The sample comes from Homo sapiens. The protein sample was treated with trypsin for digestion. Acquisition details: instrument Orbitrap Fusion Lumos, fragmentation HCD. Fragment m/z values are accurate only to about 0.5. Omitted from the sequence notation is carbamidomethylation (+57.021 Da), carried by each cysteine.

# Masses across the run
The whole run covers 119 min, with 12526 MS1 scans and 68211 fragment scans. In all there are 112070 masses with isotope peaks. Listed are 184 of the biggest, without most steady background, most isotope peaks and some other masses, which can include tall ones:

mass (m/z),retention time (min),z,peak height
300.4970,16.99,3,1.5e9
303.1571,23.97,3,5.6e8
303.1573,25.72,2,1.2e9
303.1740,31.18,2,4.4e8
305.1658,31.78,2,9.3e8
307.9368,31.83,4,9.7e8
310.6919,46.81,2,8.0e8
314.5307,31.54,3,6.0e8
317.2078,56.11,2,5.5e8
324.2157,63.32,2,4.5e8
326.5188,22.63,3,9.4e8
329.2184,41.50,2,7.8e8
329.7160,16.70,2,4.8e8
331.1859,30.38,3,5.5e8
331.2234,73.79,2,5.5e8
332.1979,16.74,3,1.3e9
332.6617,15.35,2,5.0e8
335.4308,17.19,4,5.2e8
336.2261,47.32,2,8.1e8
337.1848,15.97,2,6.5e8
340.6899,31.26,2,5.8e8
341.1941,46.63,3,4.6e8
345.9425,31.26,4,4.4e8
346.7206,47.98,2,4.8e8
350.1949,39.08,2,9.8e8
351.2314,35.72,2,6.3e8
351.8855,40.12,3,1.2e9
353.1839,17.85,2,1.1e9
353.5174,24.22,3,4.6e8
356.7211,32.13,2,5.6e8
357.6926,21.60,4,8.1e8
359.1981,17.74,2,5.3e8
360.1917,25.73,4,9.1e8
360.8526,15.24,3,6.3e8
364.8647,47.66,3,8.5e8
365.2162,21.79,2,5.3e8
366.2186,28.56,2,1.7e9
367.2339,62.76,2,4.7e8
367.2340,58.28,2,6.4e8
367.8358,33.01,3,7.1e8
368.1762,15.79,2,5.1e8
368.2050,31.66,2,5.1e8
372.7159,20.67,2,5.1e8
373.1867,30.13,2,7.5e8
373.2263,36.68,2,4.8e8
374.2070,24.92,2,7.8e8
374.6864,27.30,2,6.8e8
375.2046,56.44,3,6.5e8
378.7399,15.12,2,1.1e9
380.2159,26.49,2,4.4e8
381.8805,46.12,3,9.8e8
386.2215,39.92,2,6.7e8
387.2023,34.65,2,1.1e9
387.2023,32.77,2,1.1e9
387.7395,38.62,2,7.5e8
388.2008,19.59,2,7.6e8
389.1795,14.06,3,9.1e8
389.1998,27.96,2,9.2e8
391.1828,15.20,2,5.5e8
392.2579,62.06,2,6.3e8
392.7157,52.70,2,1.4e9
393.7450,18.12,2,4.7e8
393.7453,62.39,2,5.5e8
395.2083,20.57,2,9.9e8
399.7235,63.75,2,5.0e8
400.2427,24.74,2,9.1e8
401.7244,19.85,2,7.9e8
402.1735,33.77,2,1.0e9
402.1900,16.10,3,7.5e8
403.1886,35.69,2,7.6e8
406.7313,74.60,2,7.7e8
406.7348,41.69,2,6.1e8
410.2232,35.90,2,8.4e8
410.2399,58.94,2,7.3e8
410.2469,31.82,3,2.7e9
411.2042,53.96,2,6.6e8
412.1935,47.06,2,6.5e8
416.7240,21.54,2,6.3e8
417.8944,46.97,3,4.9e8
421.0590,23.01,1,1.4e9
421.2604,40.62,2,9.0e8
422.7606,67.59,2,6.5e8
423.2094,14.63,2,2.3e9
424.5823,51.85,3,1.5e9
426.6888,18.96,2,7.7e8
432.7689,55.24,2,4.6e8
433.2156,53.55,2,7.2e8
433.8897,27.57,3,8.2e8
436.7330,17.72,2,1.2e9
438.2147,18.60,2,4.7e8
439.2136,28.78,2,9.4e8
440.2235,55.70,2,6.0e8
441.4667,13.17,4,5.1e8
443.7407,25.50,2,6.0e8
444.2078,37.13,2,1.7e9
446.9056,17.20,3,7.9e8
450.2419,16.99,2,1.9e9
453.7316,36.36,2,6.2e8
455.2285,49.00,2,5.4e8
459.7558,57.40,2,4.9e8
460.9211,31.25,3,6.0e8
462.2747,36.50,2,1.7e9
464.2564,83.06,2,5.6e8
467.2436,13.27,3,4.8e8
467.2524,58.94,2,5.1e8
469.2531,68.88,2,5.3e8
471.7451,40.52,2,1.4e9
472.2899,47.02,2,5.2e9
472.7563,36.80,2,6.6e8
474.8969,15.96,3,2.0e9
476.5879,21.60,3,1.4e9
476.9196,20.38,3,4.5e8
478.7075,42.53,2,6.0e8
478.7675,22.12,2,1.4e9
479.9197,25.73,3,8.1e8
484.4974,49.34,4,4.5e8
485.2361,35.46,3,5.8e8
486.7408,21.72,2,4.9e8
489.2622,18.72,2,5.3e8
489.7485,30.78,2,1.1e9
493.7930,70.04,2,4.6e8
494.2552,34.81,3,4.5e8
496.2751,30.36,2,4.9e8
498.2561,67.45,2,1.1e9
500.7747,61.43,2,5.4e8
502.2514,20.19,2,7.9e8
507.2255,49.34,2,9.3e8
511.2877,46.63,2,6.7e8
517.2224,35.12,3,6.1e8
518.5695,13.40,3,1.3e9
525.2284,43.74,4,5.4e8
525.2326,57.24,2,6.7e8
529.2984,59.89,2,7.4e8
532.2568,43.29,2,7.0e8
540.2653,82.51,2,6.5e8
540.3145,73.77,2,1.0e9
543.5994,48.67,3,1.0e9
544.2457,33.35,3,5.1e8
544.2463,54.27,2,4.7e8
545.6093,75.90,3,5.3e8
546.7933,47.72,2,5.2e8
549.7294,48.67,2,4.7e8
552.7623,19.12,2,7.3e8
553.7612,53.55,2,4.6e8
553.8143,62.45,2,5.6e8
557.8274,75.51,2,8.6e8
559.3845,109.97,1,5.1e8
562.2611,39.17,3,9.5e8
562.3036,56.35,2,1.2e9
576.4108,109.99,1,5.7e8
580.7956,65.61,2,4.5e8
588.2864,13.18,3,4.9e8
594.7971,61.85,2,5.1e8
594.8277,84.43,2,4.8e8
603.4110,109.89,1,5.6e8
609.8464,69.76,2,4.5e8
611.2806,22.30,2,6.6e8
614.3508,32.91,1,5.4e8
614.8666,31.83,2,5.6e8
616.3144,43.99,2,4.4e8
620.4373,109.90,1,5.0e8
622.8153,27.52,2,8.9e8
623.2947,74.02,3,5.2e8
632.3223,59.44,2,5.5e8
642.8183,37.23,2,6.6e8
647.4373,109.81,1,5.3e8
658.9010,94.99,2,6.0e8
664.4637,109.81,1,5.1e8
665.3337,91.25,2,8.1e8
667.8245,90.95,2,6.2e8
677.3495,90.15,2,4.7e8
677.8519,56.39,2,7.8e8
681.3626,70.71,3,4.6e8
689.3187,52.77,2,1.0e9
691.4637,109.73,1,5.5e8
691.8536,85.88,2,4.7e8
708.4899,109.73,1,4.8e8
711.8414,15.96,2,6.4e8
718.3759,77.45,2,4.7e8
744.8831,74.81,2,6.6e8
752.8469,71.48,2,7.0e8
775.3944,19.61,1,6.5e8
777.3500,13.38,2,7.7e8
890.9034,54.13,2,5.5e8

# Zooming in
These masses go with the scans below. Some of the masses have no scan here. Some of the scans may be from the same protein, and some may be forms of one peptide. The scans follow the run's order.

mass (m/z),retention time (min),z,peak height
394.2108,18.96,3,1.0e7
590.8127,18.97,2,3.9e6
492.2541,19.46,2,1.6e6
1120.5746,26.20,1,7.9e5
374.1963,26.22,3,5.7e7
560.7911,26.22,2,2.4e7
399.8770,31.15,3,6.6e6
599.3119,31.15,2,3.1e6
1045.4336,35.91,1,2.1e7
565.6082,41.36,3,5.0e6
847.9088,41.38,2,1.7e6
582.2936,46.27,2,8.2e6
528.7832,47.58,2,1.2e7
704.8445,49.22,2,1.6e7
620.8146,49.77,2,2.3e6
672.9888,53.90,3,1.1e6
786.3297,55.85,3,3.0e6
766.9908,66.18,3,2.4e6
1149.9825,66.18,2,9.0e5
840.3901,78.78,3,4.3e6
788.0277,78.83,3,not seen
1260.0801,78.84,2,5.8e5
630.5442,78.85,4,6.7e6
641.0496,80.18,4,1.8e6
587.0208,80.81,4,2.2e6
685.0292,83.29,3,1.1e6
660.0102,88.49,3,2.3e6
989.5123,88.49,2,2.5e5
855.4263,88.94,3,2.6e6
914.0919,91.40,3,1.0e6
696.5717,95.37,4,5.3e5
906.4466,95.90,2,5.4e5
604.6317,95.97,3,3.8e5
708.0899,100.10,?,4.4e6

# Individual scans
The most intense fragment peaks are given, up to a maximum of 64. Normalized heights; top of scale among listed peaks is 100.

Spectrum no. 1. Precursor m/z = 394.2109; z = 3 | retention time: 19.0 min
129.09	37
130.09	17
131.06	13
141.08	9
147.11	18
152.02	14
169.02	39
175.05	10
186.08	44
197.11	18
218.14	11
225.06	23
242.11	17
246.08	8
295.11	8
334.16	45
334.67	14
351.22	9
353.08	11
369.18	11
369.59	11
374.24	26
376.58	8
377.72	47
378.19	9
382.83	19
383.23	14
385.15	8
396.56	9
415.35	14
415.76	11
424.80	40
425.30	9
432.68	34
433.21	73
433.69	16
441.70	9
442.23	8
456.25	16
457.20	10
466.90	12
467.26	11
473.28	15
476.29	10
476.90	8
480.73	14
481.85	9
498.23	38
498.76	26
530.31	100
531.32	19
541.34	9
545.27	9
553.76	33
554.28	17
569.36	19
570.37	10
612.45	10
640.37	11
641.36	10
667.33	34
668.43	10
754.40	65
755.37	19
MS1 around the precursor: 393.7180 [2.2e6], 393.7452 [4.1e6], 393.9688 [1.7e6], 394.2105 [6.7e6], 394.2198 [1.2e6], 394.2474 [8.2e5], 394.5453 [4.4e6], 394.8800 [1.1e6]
First choice: GQLQSHGVQAR - near certain, 99%
Peak labels: 169.02 b2-NH3, 175.05 y1, 186.08 b2, 246.08 y2, 295.11 y8+++, 334.16 y6++, 374.24 y3, 377.72 y7++, 441.70 y8++, 456.25 y4-NH3, 473.28 y4, 498.23 y9++, 530.31 y5, 531.32 y5 isotope, 667.33 y6, 668.43 y6 isotope, 754.40 y7, 755.37 y7 isotope

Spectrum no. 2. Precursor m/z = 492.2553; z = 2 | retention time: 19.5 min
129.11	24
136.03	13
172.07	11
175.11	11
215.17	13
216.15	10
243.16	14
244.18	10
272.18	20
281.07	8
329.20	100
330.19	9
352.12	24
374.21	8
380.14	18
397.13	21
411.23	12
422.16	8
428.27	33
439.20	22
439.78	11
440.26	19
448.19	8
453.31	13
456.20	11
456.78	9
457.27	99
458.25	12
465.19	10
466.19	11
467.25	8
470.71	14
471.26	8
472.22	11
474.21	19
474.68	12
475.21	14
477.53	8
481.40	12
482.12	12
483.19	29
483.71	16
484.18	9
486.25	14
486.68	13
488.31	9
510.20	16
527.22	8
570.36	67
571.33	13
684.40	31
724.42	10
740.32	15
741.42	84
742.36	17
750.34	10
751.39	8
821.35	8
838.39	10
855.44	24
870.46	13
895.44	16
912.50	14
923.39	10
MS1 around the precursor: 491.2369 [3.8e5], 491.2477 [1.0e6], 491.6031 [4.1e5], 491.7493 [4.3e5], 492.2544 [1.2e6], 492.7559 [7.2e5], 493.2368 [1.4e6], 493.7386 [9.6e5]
First choice: AGNGNLQGPR - near certain, 99%
Peak labels: 129.11 b2, 175.11 y1, 215.17 a3, 243.16 b3, 272.18 y2, 329.20 y3, 397.13 b5-NH3, 428.27 y8++, 456.78 y9++, 457.27 y4, 458.25 y4 isotope, 483.19 precursor-H2O++, 527.22 b6, 570.36 y5, 571.33 y5 isotope, 684.40 y6, 724.42 y7-NH3, 741.42 y7, 742.36 y7 isotope, 838.39 y8-NH3, 855.44 y8, 895.44 y9-NH3, 912.50 y9

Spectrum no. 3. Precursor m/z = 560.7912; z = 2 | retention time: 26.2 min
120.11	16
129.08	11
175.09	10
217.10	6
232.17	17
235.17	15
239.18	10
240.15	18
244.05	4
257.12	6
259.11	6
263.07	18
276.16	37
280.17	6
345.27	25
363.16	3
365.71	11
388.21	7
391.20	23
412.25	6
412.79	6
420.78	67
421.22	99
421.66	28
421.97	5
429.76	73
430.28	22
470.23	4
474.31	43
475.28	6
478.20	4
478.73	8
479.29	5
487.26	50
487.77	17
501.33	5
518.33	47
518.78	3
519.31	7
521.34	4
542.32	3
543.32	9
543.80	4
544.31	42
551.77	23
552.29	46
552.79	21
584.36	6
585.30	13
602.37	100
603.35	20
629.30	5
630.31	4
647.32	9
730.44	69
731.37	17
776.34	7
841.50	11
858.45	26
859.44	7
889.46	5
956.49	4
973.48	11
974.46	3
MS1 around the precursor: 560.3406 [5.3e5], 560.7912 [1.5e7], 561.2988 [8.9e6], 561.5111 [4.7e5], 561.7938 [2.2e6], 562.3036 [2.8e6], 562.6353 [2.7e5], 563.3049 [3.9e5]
First choice: FDQKQELGR - near certain, 99%
Peak labels: 175.09 y1, 232.17 y2, 235.17 a2, 263.07 b2, 345.27 y3, 363.16 a3, 365.71 y6++, 391.20 b3, 429.76 y7++, 474.31 y4, 475.28 y4 isotope, 487.26 y8++, 501.33 b4-H2O, 519.31 b4, 551.77 precursor-H2O++, 584.36 y5-H2O, 585.30 y5-NH3, 602.37 y5, 603.35 y5 isotope, 629.30 b5-H2O, 647.32 b5, 730.44 y6, 731.37 y6 isotope, 776.34 b6, 841.50 y7-NH3, 858.45 y7, 859.44 y7 isotope, 889.46 b7, 956.49 y8-NH3, 973.48 y8, 974.46 y8 isotope

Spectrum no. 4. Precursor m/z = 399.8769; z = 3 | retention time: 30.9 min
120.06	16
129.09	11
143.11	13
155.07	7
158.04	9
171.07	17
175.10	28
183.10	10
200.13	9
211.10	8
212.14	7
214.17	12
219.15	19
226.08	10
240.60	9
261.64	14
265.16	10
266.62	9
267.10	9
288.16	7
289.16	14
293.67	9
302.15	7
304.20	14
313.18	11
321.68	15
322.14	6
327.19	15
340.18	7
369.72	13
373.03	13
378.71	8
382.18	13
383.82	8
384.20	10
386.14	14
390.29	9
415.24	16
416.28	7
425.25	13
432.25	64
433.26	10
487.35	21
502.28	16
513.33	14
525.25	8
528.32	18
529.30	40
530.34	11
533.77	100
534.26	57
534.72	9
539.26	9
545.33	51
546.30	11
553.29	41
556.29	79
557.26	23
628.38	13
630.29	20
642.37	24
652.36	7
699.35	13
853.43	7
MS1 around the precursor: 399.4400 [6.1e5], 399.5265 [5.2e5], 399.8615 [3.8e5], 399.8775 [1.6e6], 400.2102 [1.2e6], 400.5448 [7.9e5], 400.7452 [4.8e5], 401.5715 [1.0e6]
First choice: MGRGPGPLQER - near certain, 99%
Peak labels: 171.07 b2-H2O, 175.10 y1, 304.20 y2, 321.68 y5++, 327.19 b7++ or b3-H2O, 383.82 b8++, 415.24 y3-NH3, 432.25 y3, 433.26 y3 isotope, 533.77 y10++, 545.33 y4, 546.30 y4 isotope, 556.29 b6, 557.26 b6 isotope, 642.37 y5, 699.35 y6, 853.43 y8

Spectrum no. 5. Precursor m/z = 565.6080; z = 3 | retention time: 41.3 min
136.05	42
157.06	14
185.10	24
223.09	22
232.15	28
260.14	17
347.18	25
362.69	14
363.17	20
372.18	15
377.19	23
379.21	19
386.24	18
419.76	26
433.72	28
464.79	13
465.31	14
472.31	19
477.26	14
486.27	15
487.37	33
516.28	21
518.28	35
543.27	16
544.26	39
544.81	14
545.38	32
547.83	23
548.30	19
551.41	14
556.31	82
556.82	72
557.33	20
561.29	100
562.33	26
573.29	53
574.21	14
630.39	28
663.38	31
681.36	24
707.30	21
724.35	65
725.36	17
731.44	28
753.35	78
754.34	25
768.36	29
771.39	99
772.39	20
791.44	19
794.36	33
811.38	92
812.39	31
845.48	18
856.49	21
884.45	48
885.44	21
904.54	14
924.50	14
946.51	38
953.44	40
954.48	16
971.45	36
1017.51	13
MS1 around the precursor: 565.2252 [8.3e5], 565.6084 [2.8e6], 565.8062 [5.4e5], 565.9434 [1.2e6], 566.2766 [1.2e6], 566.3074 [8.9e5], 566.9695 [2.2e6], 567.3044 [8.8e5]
First choice: RTEEGPTLSYGR[+0.9840]DGR - very likely, 90%
Peak labels: 136.05 immonium Y, 232.15 y2, 347.18 y3, 362.69 y6++, 377.19 b7-H2O++, 386.24 b7++, 433.72 b8-H2O++, 477.26 b9-H2O++, 486.27 b9++ or y4-H2O, 516.28 b4, 543.27 y5-H2O, 544.26 y5-NH3, 561.29 y5, 562.33 y5 isotope, 573.29 b5, 574.21 b5 isotope, 707.30 y6-NH3, 724.35 y6, 725.36 y6 isotope, 771.39 b7, 772.39 b7 isotope, 811.38 y7, 812.39 y7 isotope, 884.45 b8, 885.44 b8 isotope, 924.50 y8, 971.45 b9

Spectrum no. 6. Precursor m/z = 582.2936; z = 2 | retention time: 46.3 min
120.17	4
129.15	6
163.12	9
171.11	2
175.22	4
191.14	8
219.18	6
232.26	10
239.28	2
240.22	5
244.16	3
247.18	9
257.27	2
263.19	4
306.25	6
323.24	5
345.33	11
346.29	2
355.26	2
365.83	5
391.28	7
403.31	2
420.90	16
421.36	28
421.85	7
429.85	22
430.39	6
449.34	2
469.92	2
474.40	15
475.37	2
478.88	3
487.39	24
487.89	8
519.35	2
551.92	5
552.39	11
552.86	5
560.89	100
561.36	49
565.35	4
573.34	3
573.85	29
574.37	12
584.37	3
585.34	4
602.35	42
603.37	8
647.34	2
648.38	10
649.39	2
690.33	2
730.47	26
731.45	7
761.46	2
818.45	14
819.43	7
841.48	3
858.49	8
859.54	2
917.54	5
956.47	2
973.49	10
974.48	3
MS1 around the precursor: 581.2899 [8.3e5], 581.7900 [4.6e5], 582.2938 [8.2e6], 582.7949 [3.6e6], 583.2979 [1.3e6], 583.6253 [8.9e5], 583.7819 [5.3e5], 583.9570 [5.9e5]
Compared with scan 3, the neutral mass is about 43.00 Da heavier. Shared peaks include that scan's y4, y5, y6, y6++, y7, y7++, y8 and y8++. Moved by the same mass: that scan's b2 to 306.25, b5 to 690.33, b6 to 819.43.
First choice: [+43.0058]-FDQKQELGR - very likely, 85%
Peak labels: 120.17 immonium F, 163.12 a1, 175.22 y1, 191.14 b1, 232.26 y2, 306.25 b2, 345.33 y3, 365.83 y6++, 420.90 y7-H2O++, 429.85 y7++, 474.40 y4, 475.37 y4 isotope, 487.39 y8++, 573.34 precursor-H2O++, 584.37 y5-H2O, 585.34 y5-NH3, 602.35 y5, 603.37 y5 isotope, 690.33 b5, 730.47 y6, 731.45 y6 isotope, 819.43 b6, 841.48 y7-NH3, 858.49 y7, 859.54 y7 isotope, 956.47 y8-NH3, 973.49 y8, 974.48 y8 isotope

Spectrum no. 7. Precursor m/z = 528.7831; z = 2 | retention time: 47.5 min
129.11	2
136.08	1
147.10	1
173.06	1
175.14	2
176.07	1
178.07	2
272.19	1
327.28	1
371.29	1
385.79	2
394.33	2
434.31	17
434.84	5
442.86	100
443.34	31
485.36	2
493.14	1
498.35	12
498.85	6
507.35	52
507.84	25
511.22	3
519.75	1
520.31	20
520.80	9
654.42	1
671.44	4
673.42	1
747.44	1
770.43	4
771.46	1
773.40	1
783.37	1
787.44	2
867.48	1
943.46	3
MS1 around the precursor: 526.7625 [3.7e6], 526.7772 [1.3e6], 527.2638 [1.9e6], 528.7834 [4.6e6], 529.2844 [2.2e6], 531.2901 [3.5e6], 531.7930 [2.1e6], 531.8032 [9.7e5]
First choice: [+43.0058]-EPPYRVPR - very likely, 90%
Peak labels: 175.14 y1, 442.86 y7++, 770.43 y6-NH3, 771.46 y6-NH3 isotope, 787.44 y6

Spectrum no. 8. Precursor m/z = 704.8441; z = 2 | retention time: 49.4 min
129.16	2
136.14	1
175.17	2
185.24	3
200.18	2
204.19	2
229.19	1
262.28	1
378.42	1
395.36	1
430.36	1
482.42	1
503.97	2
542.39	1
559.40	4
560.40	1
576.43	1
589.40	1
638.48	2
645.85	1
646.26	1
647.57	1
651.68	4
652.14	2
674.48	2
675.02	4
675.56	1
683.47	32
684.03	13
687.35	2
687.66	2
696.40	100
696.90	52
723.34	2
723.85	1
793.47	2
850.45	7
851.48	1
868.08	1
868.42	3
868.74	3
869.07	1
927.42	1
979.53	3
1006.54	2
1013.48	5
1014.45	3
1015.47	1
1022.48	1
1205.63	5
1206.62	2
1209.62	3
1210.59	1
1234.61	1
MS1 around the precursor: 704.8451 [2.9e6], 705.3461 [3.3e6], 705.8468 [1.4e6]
First choice: [+43.0058]-RTEEGPTLSYGR - very likely, 85%
Peak labels: 175.17 y1, 200.18 b1, 559.40 b4, 560.40 b4 isotope, 696.40 y6, 850.45 y8, 851.48 y8 isotope, 979.53 y9, 1209.62 y11, 1210.59 y11 isotope, 1234.61 b11

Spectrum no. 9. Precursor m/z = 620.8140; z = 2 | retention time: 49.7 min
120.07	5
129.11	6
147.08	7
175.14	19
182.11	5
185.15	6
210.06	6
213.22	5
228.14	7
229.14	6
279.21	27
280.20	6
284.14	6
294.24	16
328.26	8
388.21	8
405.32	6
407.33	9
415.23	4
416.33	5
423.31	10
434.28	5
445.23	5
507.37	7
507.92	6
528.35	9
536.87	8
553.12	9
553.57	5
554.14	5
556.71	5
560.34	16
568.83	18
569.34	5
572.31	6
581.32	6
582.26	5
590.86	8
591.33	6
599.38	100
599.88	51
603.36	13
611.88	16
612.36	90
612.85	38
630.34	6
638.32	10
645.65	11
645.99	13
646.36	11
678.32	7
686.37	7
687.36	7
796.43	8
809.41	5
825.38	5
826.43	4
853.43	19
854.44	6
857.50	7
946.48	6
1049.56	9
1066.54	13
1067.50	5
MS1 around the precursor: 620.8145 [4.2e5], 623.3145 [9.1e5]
First choice: [+43.0058]-MGRGPGPLQER - toss-up, 50%
Peak labels: 147.08 a1, 175.14 y1 or b1, 388.21 b3, 415.23 y3-NH3, 445.23 b4, 528.35 y4-NH3, 581.32 b6-H2O, 599.38 b6, 611.88 precursor-H2O++, 678.32 b7-H2O, 796.43 y7, 809.41 b8, 853.43 y8, 854.44 y8 isotope, 1049.56 y10-NH3 or b10-NH3, 1066.54 b10 or y10

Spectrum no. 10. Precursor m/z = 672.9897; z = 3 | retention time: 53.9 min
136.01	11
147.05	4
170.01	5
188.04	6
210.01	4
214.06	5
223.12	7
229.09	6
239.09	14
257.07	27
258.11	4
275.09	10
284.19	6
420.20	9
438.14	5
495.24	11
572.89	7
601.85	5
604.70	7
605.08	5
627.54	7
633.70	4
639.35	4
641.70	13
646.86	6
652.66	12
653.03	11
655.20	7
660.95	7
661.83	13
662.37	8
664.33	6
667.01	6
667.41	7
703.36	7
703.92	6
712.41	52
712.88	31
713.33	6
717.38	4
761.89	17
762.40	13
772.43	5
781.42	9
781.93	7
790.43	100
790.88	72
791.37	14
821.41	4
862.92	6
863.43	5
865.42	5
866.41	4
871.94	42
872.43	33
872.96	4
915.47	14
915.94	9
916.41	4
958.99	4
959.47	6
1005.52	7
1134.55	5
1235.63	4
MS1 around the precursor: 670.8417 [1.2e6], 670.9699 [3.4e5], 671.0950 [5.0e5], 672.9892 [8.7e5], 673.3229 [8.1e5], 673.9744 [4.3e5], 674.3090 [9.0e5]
First choice: [+43.0058]-GSSYGVTSTESYKETLHK - very likely, 85%
Peak labels: 136.01 immonium Y, 147.05 y1, 170.01 b2-H2O, 188.04 b2, 257.07 b3-H2O, 275.09 b3, 284.19 y2, 420.20 b4-H2O, 438.14 b4, 495.24 b5, 627.54 y5, 653.03 y11-H2O++, 661.83 y11++, 712.41 y12++, 761.89 y13++, 781.42 y14-H2O++, 790.43 y14++, 865.42 b9-H2O, 871.94 y15++, 915.47 y16++, 958.99 y17++, 1005.52 y8, 1134.55 y9, 1235.63 y10

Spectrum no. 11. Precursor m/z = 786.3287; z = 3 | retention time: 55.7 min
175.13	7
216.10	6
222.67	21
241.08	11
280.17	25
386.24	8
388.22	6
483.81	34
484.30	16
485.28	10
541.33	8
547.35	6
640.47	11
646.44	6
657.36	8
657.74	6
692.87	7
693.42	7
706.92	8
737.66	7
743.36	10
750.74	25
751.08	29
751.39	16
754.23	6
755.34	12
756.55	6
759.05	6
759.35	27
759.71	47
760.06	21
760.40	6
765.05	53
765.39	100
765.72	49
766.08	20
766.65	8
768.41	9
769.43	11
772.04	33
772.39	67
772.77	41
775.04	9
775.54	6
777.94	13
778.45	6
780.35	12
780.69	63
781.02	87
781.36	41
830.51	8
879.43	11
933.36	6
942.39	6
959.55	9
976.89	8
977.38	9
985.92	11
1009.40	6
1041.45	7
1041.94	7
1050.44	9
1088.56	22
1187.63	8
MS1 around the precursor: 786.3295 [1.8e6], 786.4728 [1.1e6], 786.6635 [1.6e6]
First choice: [+43.0058]-SQESGYYDRM[+15.9949]DYEDDRLR - very likely, 85%
Peak labels: 175.13 y1, 222.67 y3++, 241.08 b2-H2O, 280.17 y4++, 388.22 b3, 483.81 y7++, 692.87 y10++, 743.36 y17+++, 750.74 y11++, 777.94 b12++, 780.69 precursor-H2O+++, 985.92 y15++, 1050.44 y16++

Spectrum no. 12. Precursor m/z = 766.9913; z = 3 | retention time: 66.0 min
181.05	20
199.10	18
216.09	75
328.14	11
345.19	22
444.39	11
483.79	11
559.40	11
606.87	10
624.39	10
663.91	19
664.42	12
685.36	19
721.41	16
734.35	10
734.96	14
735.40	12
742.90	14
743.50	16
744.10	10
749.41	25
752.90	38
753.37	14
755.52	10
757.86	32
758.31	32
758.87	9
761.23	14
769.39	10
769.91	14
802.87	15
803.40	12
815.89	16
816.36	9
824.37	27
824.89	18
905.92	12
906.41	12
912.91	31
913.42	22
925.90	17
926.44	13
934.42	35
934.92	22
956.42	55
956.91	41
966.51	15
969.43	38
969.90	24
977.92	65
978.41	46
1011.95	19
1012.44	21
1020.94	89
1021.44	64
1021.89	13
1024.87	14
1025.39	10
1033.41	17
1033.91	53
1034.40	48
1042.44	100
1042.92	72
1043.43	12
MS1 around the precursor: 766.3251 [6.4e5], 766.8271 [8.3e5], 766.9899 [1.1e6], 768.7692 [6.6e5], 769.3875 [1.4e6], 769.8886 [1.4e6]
First choice: SQESGYYDR[+0.9840]MDYEDDRLR - very likely, 90%
Peak labels: 199.10 b2-NH3, 216.09 b2, 328.14 b3-NH3, 345.19 b3, 444.39 y3, 483.79 y7++, 559.40 y4, 606.87 y9++, 685.36 y10++, 742.90 y11++, 761.23 precursor-H2O+++, 803.40 y6, 824.37 y12++, 905.92 y13++, 934.42 y14++, 966.51 y7, 977.92 y15++, 1042.44 y16++

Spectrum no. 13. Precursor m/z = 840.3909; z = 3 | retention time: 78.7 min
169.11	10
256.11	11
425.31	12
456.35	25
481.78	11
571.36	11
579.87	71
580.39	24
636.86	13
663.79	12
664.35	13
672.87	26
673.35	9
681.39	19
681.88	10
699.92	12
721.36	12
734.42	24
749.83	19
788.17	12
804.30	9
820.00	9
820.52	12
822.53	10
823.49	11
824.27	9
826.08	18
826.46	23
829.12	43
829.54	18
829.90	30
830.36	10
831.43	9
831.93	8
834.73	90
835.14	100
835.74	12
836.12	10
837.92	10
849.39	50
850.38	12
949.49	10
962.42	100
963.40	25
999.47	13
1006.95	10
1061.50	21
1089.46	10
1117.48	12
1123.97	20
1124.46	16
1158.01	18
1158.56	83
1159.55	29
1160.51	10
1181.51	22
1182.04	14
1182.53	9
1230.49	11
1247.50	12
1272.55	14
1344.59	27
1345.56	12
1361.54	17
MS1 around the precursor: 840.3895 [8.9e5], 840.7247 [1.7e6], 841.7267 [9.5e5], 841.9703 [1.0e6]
First choice: R[+0.9840]DSFDDRGPSLNPVLDYDHGSR - very likely, 90%
Peak labels: 256.11 b2-NH3, 425.31 y7++ or y11+++, 456.35 y4, 481.78 y8++, 571.36 y5, 579.87 y10++, 636.86 y11++, 681.39 b12++, 734.42 y6, 834.73 precursor-H2O+++, 849.39 y7, 850.38 y7 isotope, 949.49 y17++, 962.42 y8, 963.40 y8 isotope, 1006.95 y18++, 1061.50 y9, 1117.48 b10-NH3, 1123.97 y20++, 1158.56 y10, 1159.55 y10 isotope, 1181.51 y21++, 1247.50 b11, 1272.55 y11, 1361.54 b12

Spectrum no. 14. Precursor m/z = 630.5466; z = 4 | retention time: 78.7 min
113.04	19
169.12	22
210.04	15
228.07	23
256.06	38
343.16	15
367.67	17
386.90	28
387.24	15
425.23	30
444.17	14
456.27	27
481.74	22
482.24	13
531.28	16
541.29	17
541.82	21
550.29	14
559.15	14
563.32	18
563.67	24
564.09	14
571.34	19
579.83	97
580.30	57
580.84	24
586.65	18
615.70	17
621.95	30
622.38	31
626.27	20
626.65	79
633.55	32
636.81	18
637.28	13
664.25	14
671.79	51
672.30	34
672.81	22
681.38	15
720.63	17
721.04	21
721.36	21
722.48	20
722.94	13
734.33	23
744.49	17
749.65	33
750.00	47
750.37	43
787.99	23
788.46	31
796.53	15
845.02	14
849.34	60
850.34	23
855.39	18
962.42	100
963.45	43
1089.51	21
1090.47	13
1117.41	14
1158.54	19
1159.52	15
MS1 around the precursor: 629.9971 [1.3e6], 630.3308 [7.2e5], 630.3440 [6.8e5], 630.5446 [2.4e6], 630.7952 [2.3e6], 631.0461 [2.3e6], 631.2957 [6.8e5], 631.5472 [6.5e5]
The same neutral mass as scan 13, in a different charge state and at about the same time. Recurring here: scan 13's y5, y6, y7, y8, y8++, y10, y10++ and y11++.
First choice: R[+0.9840]DSFDDRGPSLNPVLDYDHGSR - near certain, 99%
Peak labels: 256.06 b2-NH3, 343.16 b3-NH3, 367.67 y6++, 425.23 y7++ or y11+++, 456.27 y4, 481.74 y8++, 531.28 y9++, 571.34 y5, 579.83 y10++, 622.38 b5, 626.27 precursor-H2O++++, 633.55 y17+++, 636.81 y11++, 671.79 y18+++, 681.38 b12++, 721.04 b13-H2O++ or y19+++, 734.33 y6, 750.00 y20+++, 788.46 y21+++, 849.34 y7, 850.34 y7 isotope, 962.42 y8, 963.45 y8 isotope, 1117.41 b10-NH3, 1158.54 y10, 1159.52 y10 isotope

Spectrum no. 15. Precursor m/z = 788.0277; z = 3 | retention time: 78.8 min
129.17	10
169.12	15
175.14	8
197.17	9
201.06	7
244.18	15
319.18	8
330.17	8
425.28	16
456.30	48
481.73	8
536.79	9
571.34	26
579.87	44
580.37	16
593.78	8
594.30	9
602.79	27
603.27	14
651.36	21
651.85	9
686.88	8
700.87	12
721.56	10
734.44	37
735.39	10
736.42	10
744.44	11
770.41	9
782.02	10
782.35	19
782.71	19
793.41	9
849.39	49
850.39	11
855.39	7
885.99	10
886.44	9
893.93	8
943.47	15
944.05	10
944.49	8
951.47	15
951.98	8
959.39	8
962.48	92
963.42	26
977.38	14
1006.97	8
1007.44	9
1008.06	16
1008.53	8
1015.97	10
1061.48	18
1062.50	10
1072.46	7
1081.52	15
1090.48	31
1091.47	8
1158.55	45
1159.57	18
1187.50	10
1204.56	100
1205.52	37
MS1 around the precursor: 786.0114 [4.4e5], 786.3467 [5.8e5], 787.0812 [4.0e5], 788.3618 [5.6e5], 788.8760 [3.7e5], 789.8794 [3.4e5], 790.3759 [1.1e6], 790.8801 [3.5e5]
Compared with scan 13, this peptide measures about 157.09 Da lighter. Shared peaks include that scan's y6, y7, y8, y8++, y9, y10, y10++ and y18++. Moved by the same mass, divided by the ion's charge: that scan's b11 to 1090.48 (b10 here), b12 to 1204.56 (b11 here), b12++ to 602.79 (b11++ here).
First choice: DSFDDRGPSLNPVLDYDHGSR - near certain, 99%
Peak labels: 175.14 y1, 244.18 y2-H2O, 319.18 y3, 425.28 y7++ or y11+++, 456.30 y4, 481.73 y8++, 536.79 b10-H2O++, 571.34 y5, 579.87 y10++, 593.78 b11-H2O++, 602.79 b11++, 651.36 b12++, 700.87 b13++, 734.44 y6, 735.39 y6 isotope, 736.42 b6, 782.35 precursor-H2O+++, 793.41 b7, 849.39 y7, 850.39 y7 isotope, 959.39 b9-H2O, 962.48 y8, 963.42 y8 isotope, 977.38 b9, 1007.44 y18++, 1061.48 y9, 1062.50 y9 isotope, 1072.46 b10-H2O, 1090.48 b10, 1091.47 b10 isotope, 1158.55 y10, 1159.57 y10 isotope, 1187.50 b11-NH3, 1204.56 b11, 1205.52 b11 isotope

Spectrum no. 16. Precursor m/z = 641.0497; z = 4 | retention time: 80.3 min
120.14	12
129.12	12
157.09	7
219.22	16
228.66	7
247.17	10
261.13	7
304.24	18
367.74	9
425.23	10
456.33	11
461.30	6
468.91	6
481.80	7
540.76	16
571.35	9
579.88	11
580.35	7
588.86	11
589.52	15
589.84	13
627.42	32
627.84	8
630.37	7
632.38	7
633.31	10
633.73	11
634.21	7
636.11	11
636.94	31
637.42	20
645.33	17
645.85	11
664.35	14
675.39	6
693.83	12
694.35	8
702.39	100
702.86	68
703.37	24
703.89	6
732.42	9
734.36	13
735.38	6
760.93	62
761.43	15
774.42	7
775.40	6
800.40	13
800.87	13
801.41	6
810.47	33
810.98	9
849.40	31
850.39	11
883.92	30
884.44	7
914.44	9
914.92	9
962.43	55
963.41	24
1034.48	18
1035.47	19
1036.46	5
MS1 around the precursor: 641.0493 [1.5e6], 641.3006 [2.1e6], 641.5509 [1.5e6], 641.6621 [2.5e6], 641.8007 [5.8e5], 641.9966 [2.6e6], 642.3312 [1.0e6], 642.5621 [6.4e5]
First choice: [+43.0058]-RDSFDDRGPSLNPVLDYDHGSR - long shot, 30%
Peak labels: 120.14 immonium F, 157.09 y1-H2O, 228.66 y4++, 367.74 y6++, 456.33 y4, 481.80 y8++, 571.35 y5, 579.88 y10++ or b10-H2O++, 588.86 b10++, 633.73 y17+++, 645.33 b11++, 664.35 b5, 702.39 b12++, 734.36 y6, 735.38 y6 isotope, 800.87 b14++, 849.40 y7, 850.39 y7 isotope, 914.44 b16++, 962.43 y8, 963.41 y8 isotope

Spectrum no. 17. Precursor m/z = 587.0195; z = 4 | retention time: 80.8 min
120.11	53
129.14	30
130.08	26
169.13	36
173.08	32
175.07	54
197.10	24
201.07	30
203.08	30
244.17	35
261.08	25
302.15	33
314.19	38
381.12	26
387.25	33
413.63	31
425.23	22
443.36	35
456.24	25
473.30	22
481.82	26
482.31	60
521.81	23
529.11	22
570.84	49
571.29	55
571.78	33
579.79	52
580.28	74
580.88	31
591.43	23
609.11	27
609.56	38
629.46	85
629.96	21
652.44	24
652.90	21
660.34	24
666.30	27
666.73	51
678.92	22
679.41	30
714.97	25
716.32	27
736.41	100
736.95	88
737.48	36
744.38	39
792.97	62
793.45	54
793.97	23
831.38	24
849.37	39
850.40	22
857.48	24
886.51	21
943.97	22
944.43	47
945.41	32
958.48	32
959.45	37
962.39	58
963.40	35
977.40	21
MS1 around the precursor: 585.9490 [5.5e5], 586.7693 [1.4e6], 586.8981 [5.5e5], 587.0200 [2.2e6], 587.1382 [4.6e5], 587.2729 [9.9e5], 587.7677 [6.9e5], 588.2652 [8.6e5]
Relative to scan 15, the neutral mass is about 17.01 Da lighter. Shared peaks include that scan's b7, b9, y4, y5, y7, y8, y8++ and y10++.
First choice: DSFDDRGPSLN[-17.0265]PVLDYDHGSR - likely, 70%
Peak labels: 120.11 immonium F, 175.07 y1 or a2, 203.08 b2, 425.23 y7++, 456.24 y4, 481.82 y8++, 571.29 y5, 579.79 y10++, 666.30 y18+++, 716.32 y6-H2O, 736.41 b6, 793.45 b7, 831.38 y7-H2O, 849.37 y7, 850.40 y7 isotope, 962.39 y8, 963.40 y8 isotope, 977.40 b9

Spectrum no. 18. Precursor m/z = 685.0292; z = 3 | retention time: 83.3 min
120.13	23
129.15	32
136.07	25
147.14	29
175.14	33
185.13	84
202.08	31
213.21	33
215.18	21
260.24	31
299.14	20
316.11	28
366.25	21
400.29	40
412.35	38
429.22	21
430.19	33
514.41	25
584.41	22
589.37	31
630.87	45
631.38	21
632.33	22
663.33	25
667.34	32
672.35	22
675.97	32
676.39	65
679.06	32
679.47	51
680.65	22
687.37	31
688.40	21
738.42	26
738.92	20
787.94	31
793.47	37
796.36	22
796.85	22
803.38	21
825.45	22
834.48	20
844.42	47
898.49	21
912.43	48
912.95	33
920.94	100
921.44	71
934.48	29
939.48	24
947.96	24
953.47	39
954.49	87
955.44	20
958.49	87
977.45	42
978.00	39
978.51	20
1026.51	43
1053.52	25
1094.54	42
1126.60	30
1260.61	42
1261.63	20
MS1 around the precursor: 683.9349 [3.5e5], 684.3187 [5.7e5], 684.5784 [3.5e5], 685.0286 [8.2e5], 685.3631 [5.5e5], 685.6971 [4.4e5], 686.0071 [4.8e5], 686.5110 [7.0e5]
First choice: VIH[+15.9949]LSNLPHSGYSDSAVLK - likely, 75%
Peak labels: 129.15 y1-H2O, 136.07 immonium Y, 147.14 y1, 185.13 a2, 213.21 b2, 260.24 y2, 366.25 b3, 412.35 y4-H2O, 430.19 y4, 514.41 b9++, 630.87 y12++, 632.33 y6, 663.33 b6-NH3, 679.06 precursor-H2O+++, 687.37 y13++, 787.94 y15++, 793.47 b7, 803.38 b15-H2O++, 844.42 y16++, 920.94 y17++, 939.48 y9, 977.45 y18++, 1026.51 y10, 1260.61 y12, 1261.63 y12 isotope

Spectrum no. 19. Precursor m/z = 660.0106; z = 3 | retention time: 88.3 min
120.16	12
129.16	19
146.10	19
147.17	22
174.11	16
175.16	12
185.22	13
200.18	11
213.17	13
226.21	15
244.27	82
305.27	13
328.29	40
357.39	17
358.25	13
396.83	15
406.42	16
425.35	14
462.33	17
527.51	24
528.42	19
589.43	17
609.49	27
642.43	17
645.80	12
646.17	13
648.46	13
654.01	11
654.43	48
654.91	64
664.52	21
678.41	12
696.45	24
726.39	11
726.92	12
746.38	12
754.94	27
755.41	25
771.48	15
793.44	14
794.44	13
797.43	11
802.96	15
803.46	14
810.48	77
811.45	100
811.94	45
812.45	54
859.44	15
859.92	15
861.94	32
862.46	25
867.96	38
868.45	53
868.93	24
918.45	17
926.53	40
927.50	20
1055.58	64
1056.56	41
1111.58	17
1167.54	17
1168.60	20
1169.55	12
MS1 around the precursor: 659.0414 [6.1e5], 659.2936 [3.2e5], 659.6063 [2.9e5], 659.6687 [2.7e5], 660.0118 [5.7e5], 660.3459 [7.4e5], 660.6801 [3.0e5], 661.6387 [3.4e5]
First choice: [+43.0058]-RGAPPSSNIEDFHGLLPK - very likely, 85%
Peak labels: 120.16 immonium F, 129.16 y1-H2O or b2++, 147.17 y1, 200.18 b1, 213.17 b4++, 226.21 y2-H2O, 244.27 y2, 305.27 b6++, 328.29 b3, 357.39 y3, 425.35 b4, 462.33 b9++, 527.51 y5, 609.49 b6, 654.43 precursor-H2O+++, 664.52 y6, 678.41 b7-H2O, 696.45 b7, 726.39 b13++, 754.94 b14++, 793.44 b8-NH3 or y7-H2O, 810.48 b8, 811.45 y7 or b15++, 861.94 y16++, 867.96 b16++, 926.53 y8, 927.50 y8 isotope, 1055.58 y9, 1056.56 y9 isotope, 1167.54 b11, 1168.60 y10, 1169.55 y10 isotope

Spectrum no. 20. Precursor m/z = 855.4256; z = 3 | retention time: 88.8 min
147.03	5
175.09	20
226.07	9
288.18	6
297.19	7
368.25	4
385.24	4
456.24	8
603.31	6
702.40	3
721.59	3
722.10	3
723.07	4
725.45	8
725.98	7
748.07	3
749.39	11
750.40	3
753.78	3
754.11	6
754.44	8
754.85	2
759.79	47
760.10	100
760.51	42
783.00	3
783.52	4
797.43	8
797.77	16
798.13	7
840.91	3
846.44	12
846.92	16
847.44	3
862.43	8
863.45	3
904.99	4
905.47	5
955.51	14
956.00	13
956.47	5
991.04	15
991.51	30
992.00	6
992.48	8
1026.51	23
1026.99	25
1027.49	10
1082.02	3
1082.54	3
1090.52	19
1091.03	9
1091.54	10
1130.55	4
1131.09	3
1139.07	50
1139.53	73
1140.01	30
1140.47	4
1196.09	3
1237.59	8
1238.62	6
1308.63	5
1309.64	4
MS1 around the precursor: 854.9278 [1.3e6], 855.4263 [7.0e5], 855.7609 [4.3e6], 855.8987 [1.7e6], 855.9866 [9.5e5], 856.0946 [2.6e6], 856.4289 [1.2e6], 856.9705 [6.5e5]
First choice: [+43.0058]-MLPQAATEDDIRGQLQSHGVQAR - likely, 80%
Peak labels: 147.03 a1, 175.09 y1 or b1, 288.18 b2, 385.24 b3, 456.24 y4-NH3, 725.45 y13++, 754.44 y7, 760.10 y21+++, 783.00 y14++, 797.77 y22+++ or b22+++, 904.99 y16++, 955.51 y17++, 991.04 y18++, 1026.99 y19++, 1090.52 y20++, 1139.53 y21++

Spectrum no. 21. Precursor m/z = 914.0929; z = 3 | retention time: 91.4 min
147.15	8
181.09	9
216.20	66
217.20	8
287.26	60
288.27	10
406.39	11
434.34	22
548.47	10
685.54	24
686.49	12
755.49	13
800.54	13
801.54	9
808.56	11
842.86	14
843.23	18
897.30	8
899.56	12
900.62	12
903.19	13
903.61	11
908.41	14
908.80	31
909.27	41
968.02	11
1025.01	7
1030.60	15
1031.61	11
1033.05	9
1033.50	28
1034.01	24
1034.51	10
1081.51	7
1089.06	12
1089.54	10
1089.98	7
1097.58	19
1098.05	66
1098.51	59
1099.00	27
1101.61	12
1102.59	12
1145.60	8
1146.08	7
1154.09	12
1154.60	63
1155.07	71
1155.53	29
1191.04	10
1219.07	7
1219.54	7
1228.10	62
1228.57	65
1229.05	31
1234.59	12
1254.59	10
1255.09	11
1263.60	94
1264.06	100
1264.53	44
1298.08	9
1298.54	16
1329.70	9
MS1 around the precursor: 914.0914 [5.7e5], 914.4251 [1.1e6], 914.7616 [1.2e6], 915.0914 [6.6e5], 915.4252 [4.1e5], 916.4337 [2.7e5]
First choice: SQAFIEMETREDAMAMVDHCLKK - near certain, 99%
Peak labels: 147.15 y1, 216.20 b2, 287.26 b3, 434.34 b4, 548.47 y4, 685.54 y5, 686.49 y5 isotope, 800.54 y6, 899.56 y7, 903.19 y15++, 908.41 precursor-H2O+++, 1030.60 y8, 1031.61 y8 isotope, 1033.05 y17++, 1101.61 y9, 1154.09 y19++

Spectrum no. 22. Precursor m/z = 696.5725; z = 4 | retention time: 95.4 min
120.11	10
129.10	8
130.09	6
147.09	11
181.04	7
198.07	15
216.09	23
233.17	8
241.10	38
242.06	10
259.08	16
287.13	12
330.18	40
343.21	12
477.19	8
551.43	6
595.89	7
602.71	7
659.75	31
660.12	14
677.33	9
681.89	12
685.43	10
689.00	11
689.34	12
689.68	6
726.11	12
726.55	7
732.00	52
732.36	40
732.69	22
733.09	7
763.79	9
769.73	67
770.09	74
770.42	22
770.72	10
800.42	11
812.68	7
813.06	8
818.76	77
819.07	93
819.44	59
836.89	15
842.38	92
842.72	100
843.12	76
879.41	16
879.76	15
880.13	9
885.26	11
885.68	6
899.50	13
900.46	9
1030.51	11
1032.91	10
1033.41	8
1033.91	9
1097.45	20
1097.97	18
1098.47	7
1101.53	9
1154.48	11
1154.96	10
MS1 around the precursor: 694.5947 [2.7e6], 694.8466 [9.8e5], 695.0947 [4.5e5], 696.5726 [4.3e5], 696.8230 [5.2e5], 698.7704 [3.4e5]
Relative to scan 21, the neutral mass is about 43.00 Da heavier. The peaks in common include that scan's y1, y5, y6, y7, y8, y9, y17++ and y19++. Shifted by that mass: that scan's b2 to 259.08, b3 to 330.18, b4 to 477.19.
First choice: [+43.0058]-SQAFIEMETREDAMAMVDHCLKK - very likely, 90%
Peak labels: 120.11 immonium F, 129.10 y1-H2O, 147.09 y1, 241.10 b2-H2O, 259.08 b2, 330.18 b3, 343.21 y5++, 477.19 b4, 551.43 y9++, 685.43 y5, 689.34 y17+++, 732.00 b12-H2O++ or y18+++, 770.09 y19+++, 800.42 y6, 819.07 y20+++, 842.72 y21+++, 885.26 y22+++, 899.50 y7, 900.46 y7 isotope, 1030.51 y8, 1032.91 y17++, 1097.45 y18++, 1101.53 y9, 1154.48 y19++

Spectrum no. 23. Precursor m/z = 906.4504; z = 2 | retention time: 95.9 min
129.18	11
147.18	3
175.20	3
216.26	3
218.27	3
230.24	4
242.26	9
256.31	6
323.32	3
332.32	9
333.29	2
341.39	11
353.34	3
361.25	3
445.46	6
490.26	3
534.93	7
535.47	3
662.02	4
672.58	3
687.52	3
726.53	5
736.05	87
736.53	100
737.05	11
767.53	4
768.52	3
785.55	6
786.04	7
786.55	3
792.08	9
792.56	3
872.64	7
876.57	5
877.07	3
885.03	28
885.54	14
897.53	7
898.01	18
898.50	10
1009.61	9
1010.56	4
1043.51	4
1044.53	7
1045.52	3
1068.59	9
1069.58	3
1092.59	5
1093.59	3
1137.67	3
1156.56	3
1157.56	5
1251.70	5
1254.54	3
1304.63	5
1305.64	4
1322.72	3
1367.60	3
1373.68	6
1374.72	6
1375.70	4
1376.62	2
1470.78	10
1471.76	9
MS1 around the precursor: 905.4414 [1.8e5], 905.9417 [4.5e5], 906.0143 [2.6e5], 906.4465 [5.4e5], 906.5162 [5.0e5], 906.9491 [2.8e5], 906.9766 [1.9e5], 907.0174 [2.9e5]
First choice: [+43.0058]-WMEANQHSLNILGQK - very likely, 90%
Peak labels: 129.18 y1-H2O, 147.18 y1, 230.24 b1, 332.32 y3, 361.25 b2, 445.46 y4, 490.26 b3, 662.02 y12++, 672.58 y6, 726.53 y13++, 767.53 y7-H2O, 792.08 y14++, 872.64 y8, 897.53 precursor-H2O++, 1009.61 y9, 1137.67 y10, 1251.70 y11, 1254.54 b10, 1322.72 y12, 1367.60 b11

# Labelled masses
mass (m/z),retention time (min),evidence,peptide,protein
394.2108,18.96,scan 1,GQLQSHGVQAR,RBM10
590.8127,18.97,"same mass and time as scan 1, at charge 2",GQLQSHGVQAR,RBM10
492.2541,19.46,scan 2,AGNGNLQGPR,MATR3
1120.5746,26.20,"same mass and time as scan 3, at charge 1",FDQKQELGR,MATR3
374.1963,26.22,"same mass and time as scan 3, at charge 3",FDQKQELGR,MATR3
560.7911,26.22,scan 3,FDQKQELGR,MATR3
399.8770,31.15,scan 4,MGRGPGPLQER,MATR3
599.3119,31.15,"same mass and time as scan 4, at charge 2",MGRGPGPLQER,MATR3
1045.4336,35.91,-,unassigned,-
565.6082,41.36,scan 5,RTEEGPTLSYGR[+0.9840]DGR,MATR3
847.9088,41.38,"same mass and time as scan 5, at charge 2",RTEEGPTLSYGR[+0.9840]DGR,MATR3
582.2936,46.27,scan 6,[+43.0058]-FDQKQELGR,MATR3
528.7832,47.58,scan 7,[+43.0058]-EPPYRVPR,MATR3
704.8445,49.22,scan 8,[+43.0058]-RTEEGPTLSYGR,MATR3
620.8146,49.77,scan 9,[+43.0058]-MGRGPGPLQER (uncertain),"MATR3, if the peptide is right"
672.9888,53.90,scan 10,[+43.0058]-GSSYGVTSTESYKETLHK,RBM10
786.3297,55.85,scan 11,[+43.0058]-SQESGYYDRM[+15.9949]DYEDDRLR,MATR3
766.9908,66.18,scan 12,SQESGYYDR[+0.9840]MDYEDDRLR,MATR3
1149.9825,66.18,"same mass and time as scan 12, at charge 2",SQESGYYDR[+0.9840]MDYEDDRLR,MATR3
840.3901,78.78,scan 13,R[+0.9840]DSFDDRGPSLNPVLDYDHGSR,MATR3
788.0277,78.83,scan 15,DSFDDRGPSLNPVLDYDHGSR,MATR3
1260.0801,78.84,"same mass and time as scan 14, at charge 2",R[+0.9840]DSFDDRGPSLNPVLDYDHGSR,MATR3
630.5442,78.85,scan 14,R[+0.9840]DSFDDRGPSLNPVLDYDHGSR,MATR3
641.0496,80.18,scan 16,[+43.0058]-RDSFDDRGPSLNPVLDYDHGSR (only a guess),"MATR3, if the peptide is right"
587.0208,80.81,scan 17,DSFDDRGPSLN[-17.0265]PVLDYDHGSR (uncertain),"MATR3, if the peptide is right"
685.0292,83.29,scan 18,VIH[+15.9949]LSNLPHSGYSDSAVLK (uncertain),"MATR3, if the peptide is right"
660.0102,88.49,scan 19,[+43.0058]-RGAPPSSNIEDFHGLLPK,MATR3
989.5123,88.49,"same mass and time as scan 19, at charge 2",[+43.0058]-RGAPPSSNIEDFHGLLPK,MATR3
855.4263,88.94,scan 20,[+43.0058]-MLPQAATEDDIRGQLQSHGVQAR (uncertain),"RBM10, if the peptide is right"
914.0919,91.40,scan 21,SQAFIEMETREDAMAMVDHCLKK,MATR3
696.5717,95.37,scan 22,[+43.0058]-SQAFIEMETREDAMAMVDHCLKK,MATR3
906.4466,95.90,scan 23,[+43.0058]-WMEANQHSLNILGQK,RBM10
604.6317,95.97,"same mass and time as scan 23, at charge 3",[+43.0058]-WMEANQHSLNILGQK,RBM10
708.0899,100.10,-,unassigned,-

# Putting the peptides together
- Scans 1, 10 and 23: 3 peptides of RNA-binding protein 10 (RBM10, P98175). These scans cover residues 147-157, 187-201 and 903-920 of its 930 residues. Scan 20 may belong here too.
- Scans 2, 3, 4, 5, 6, 7, 8, 11, 12, 13, 14, 15, 19, 21 and 22: 11 peptides of Matrin-3 (MATR3, P43243). These scans cover residues 149-163, 168-175, 186-225, 253-263, 270-287, 378-387, 488-496 and 533-555 of its 847 residues. Scans 9, 16, 17 and 18 may belong here too.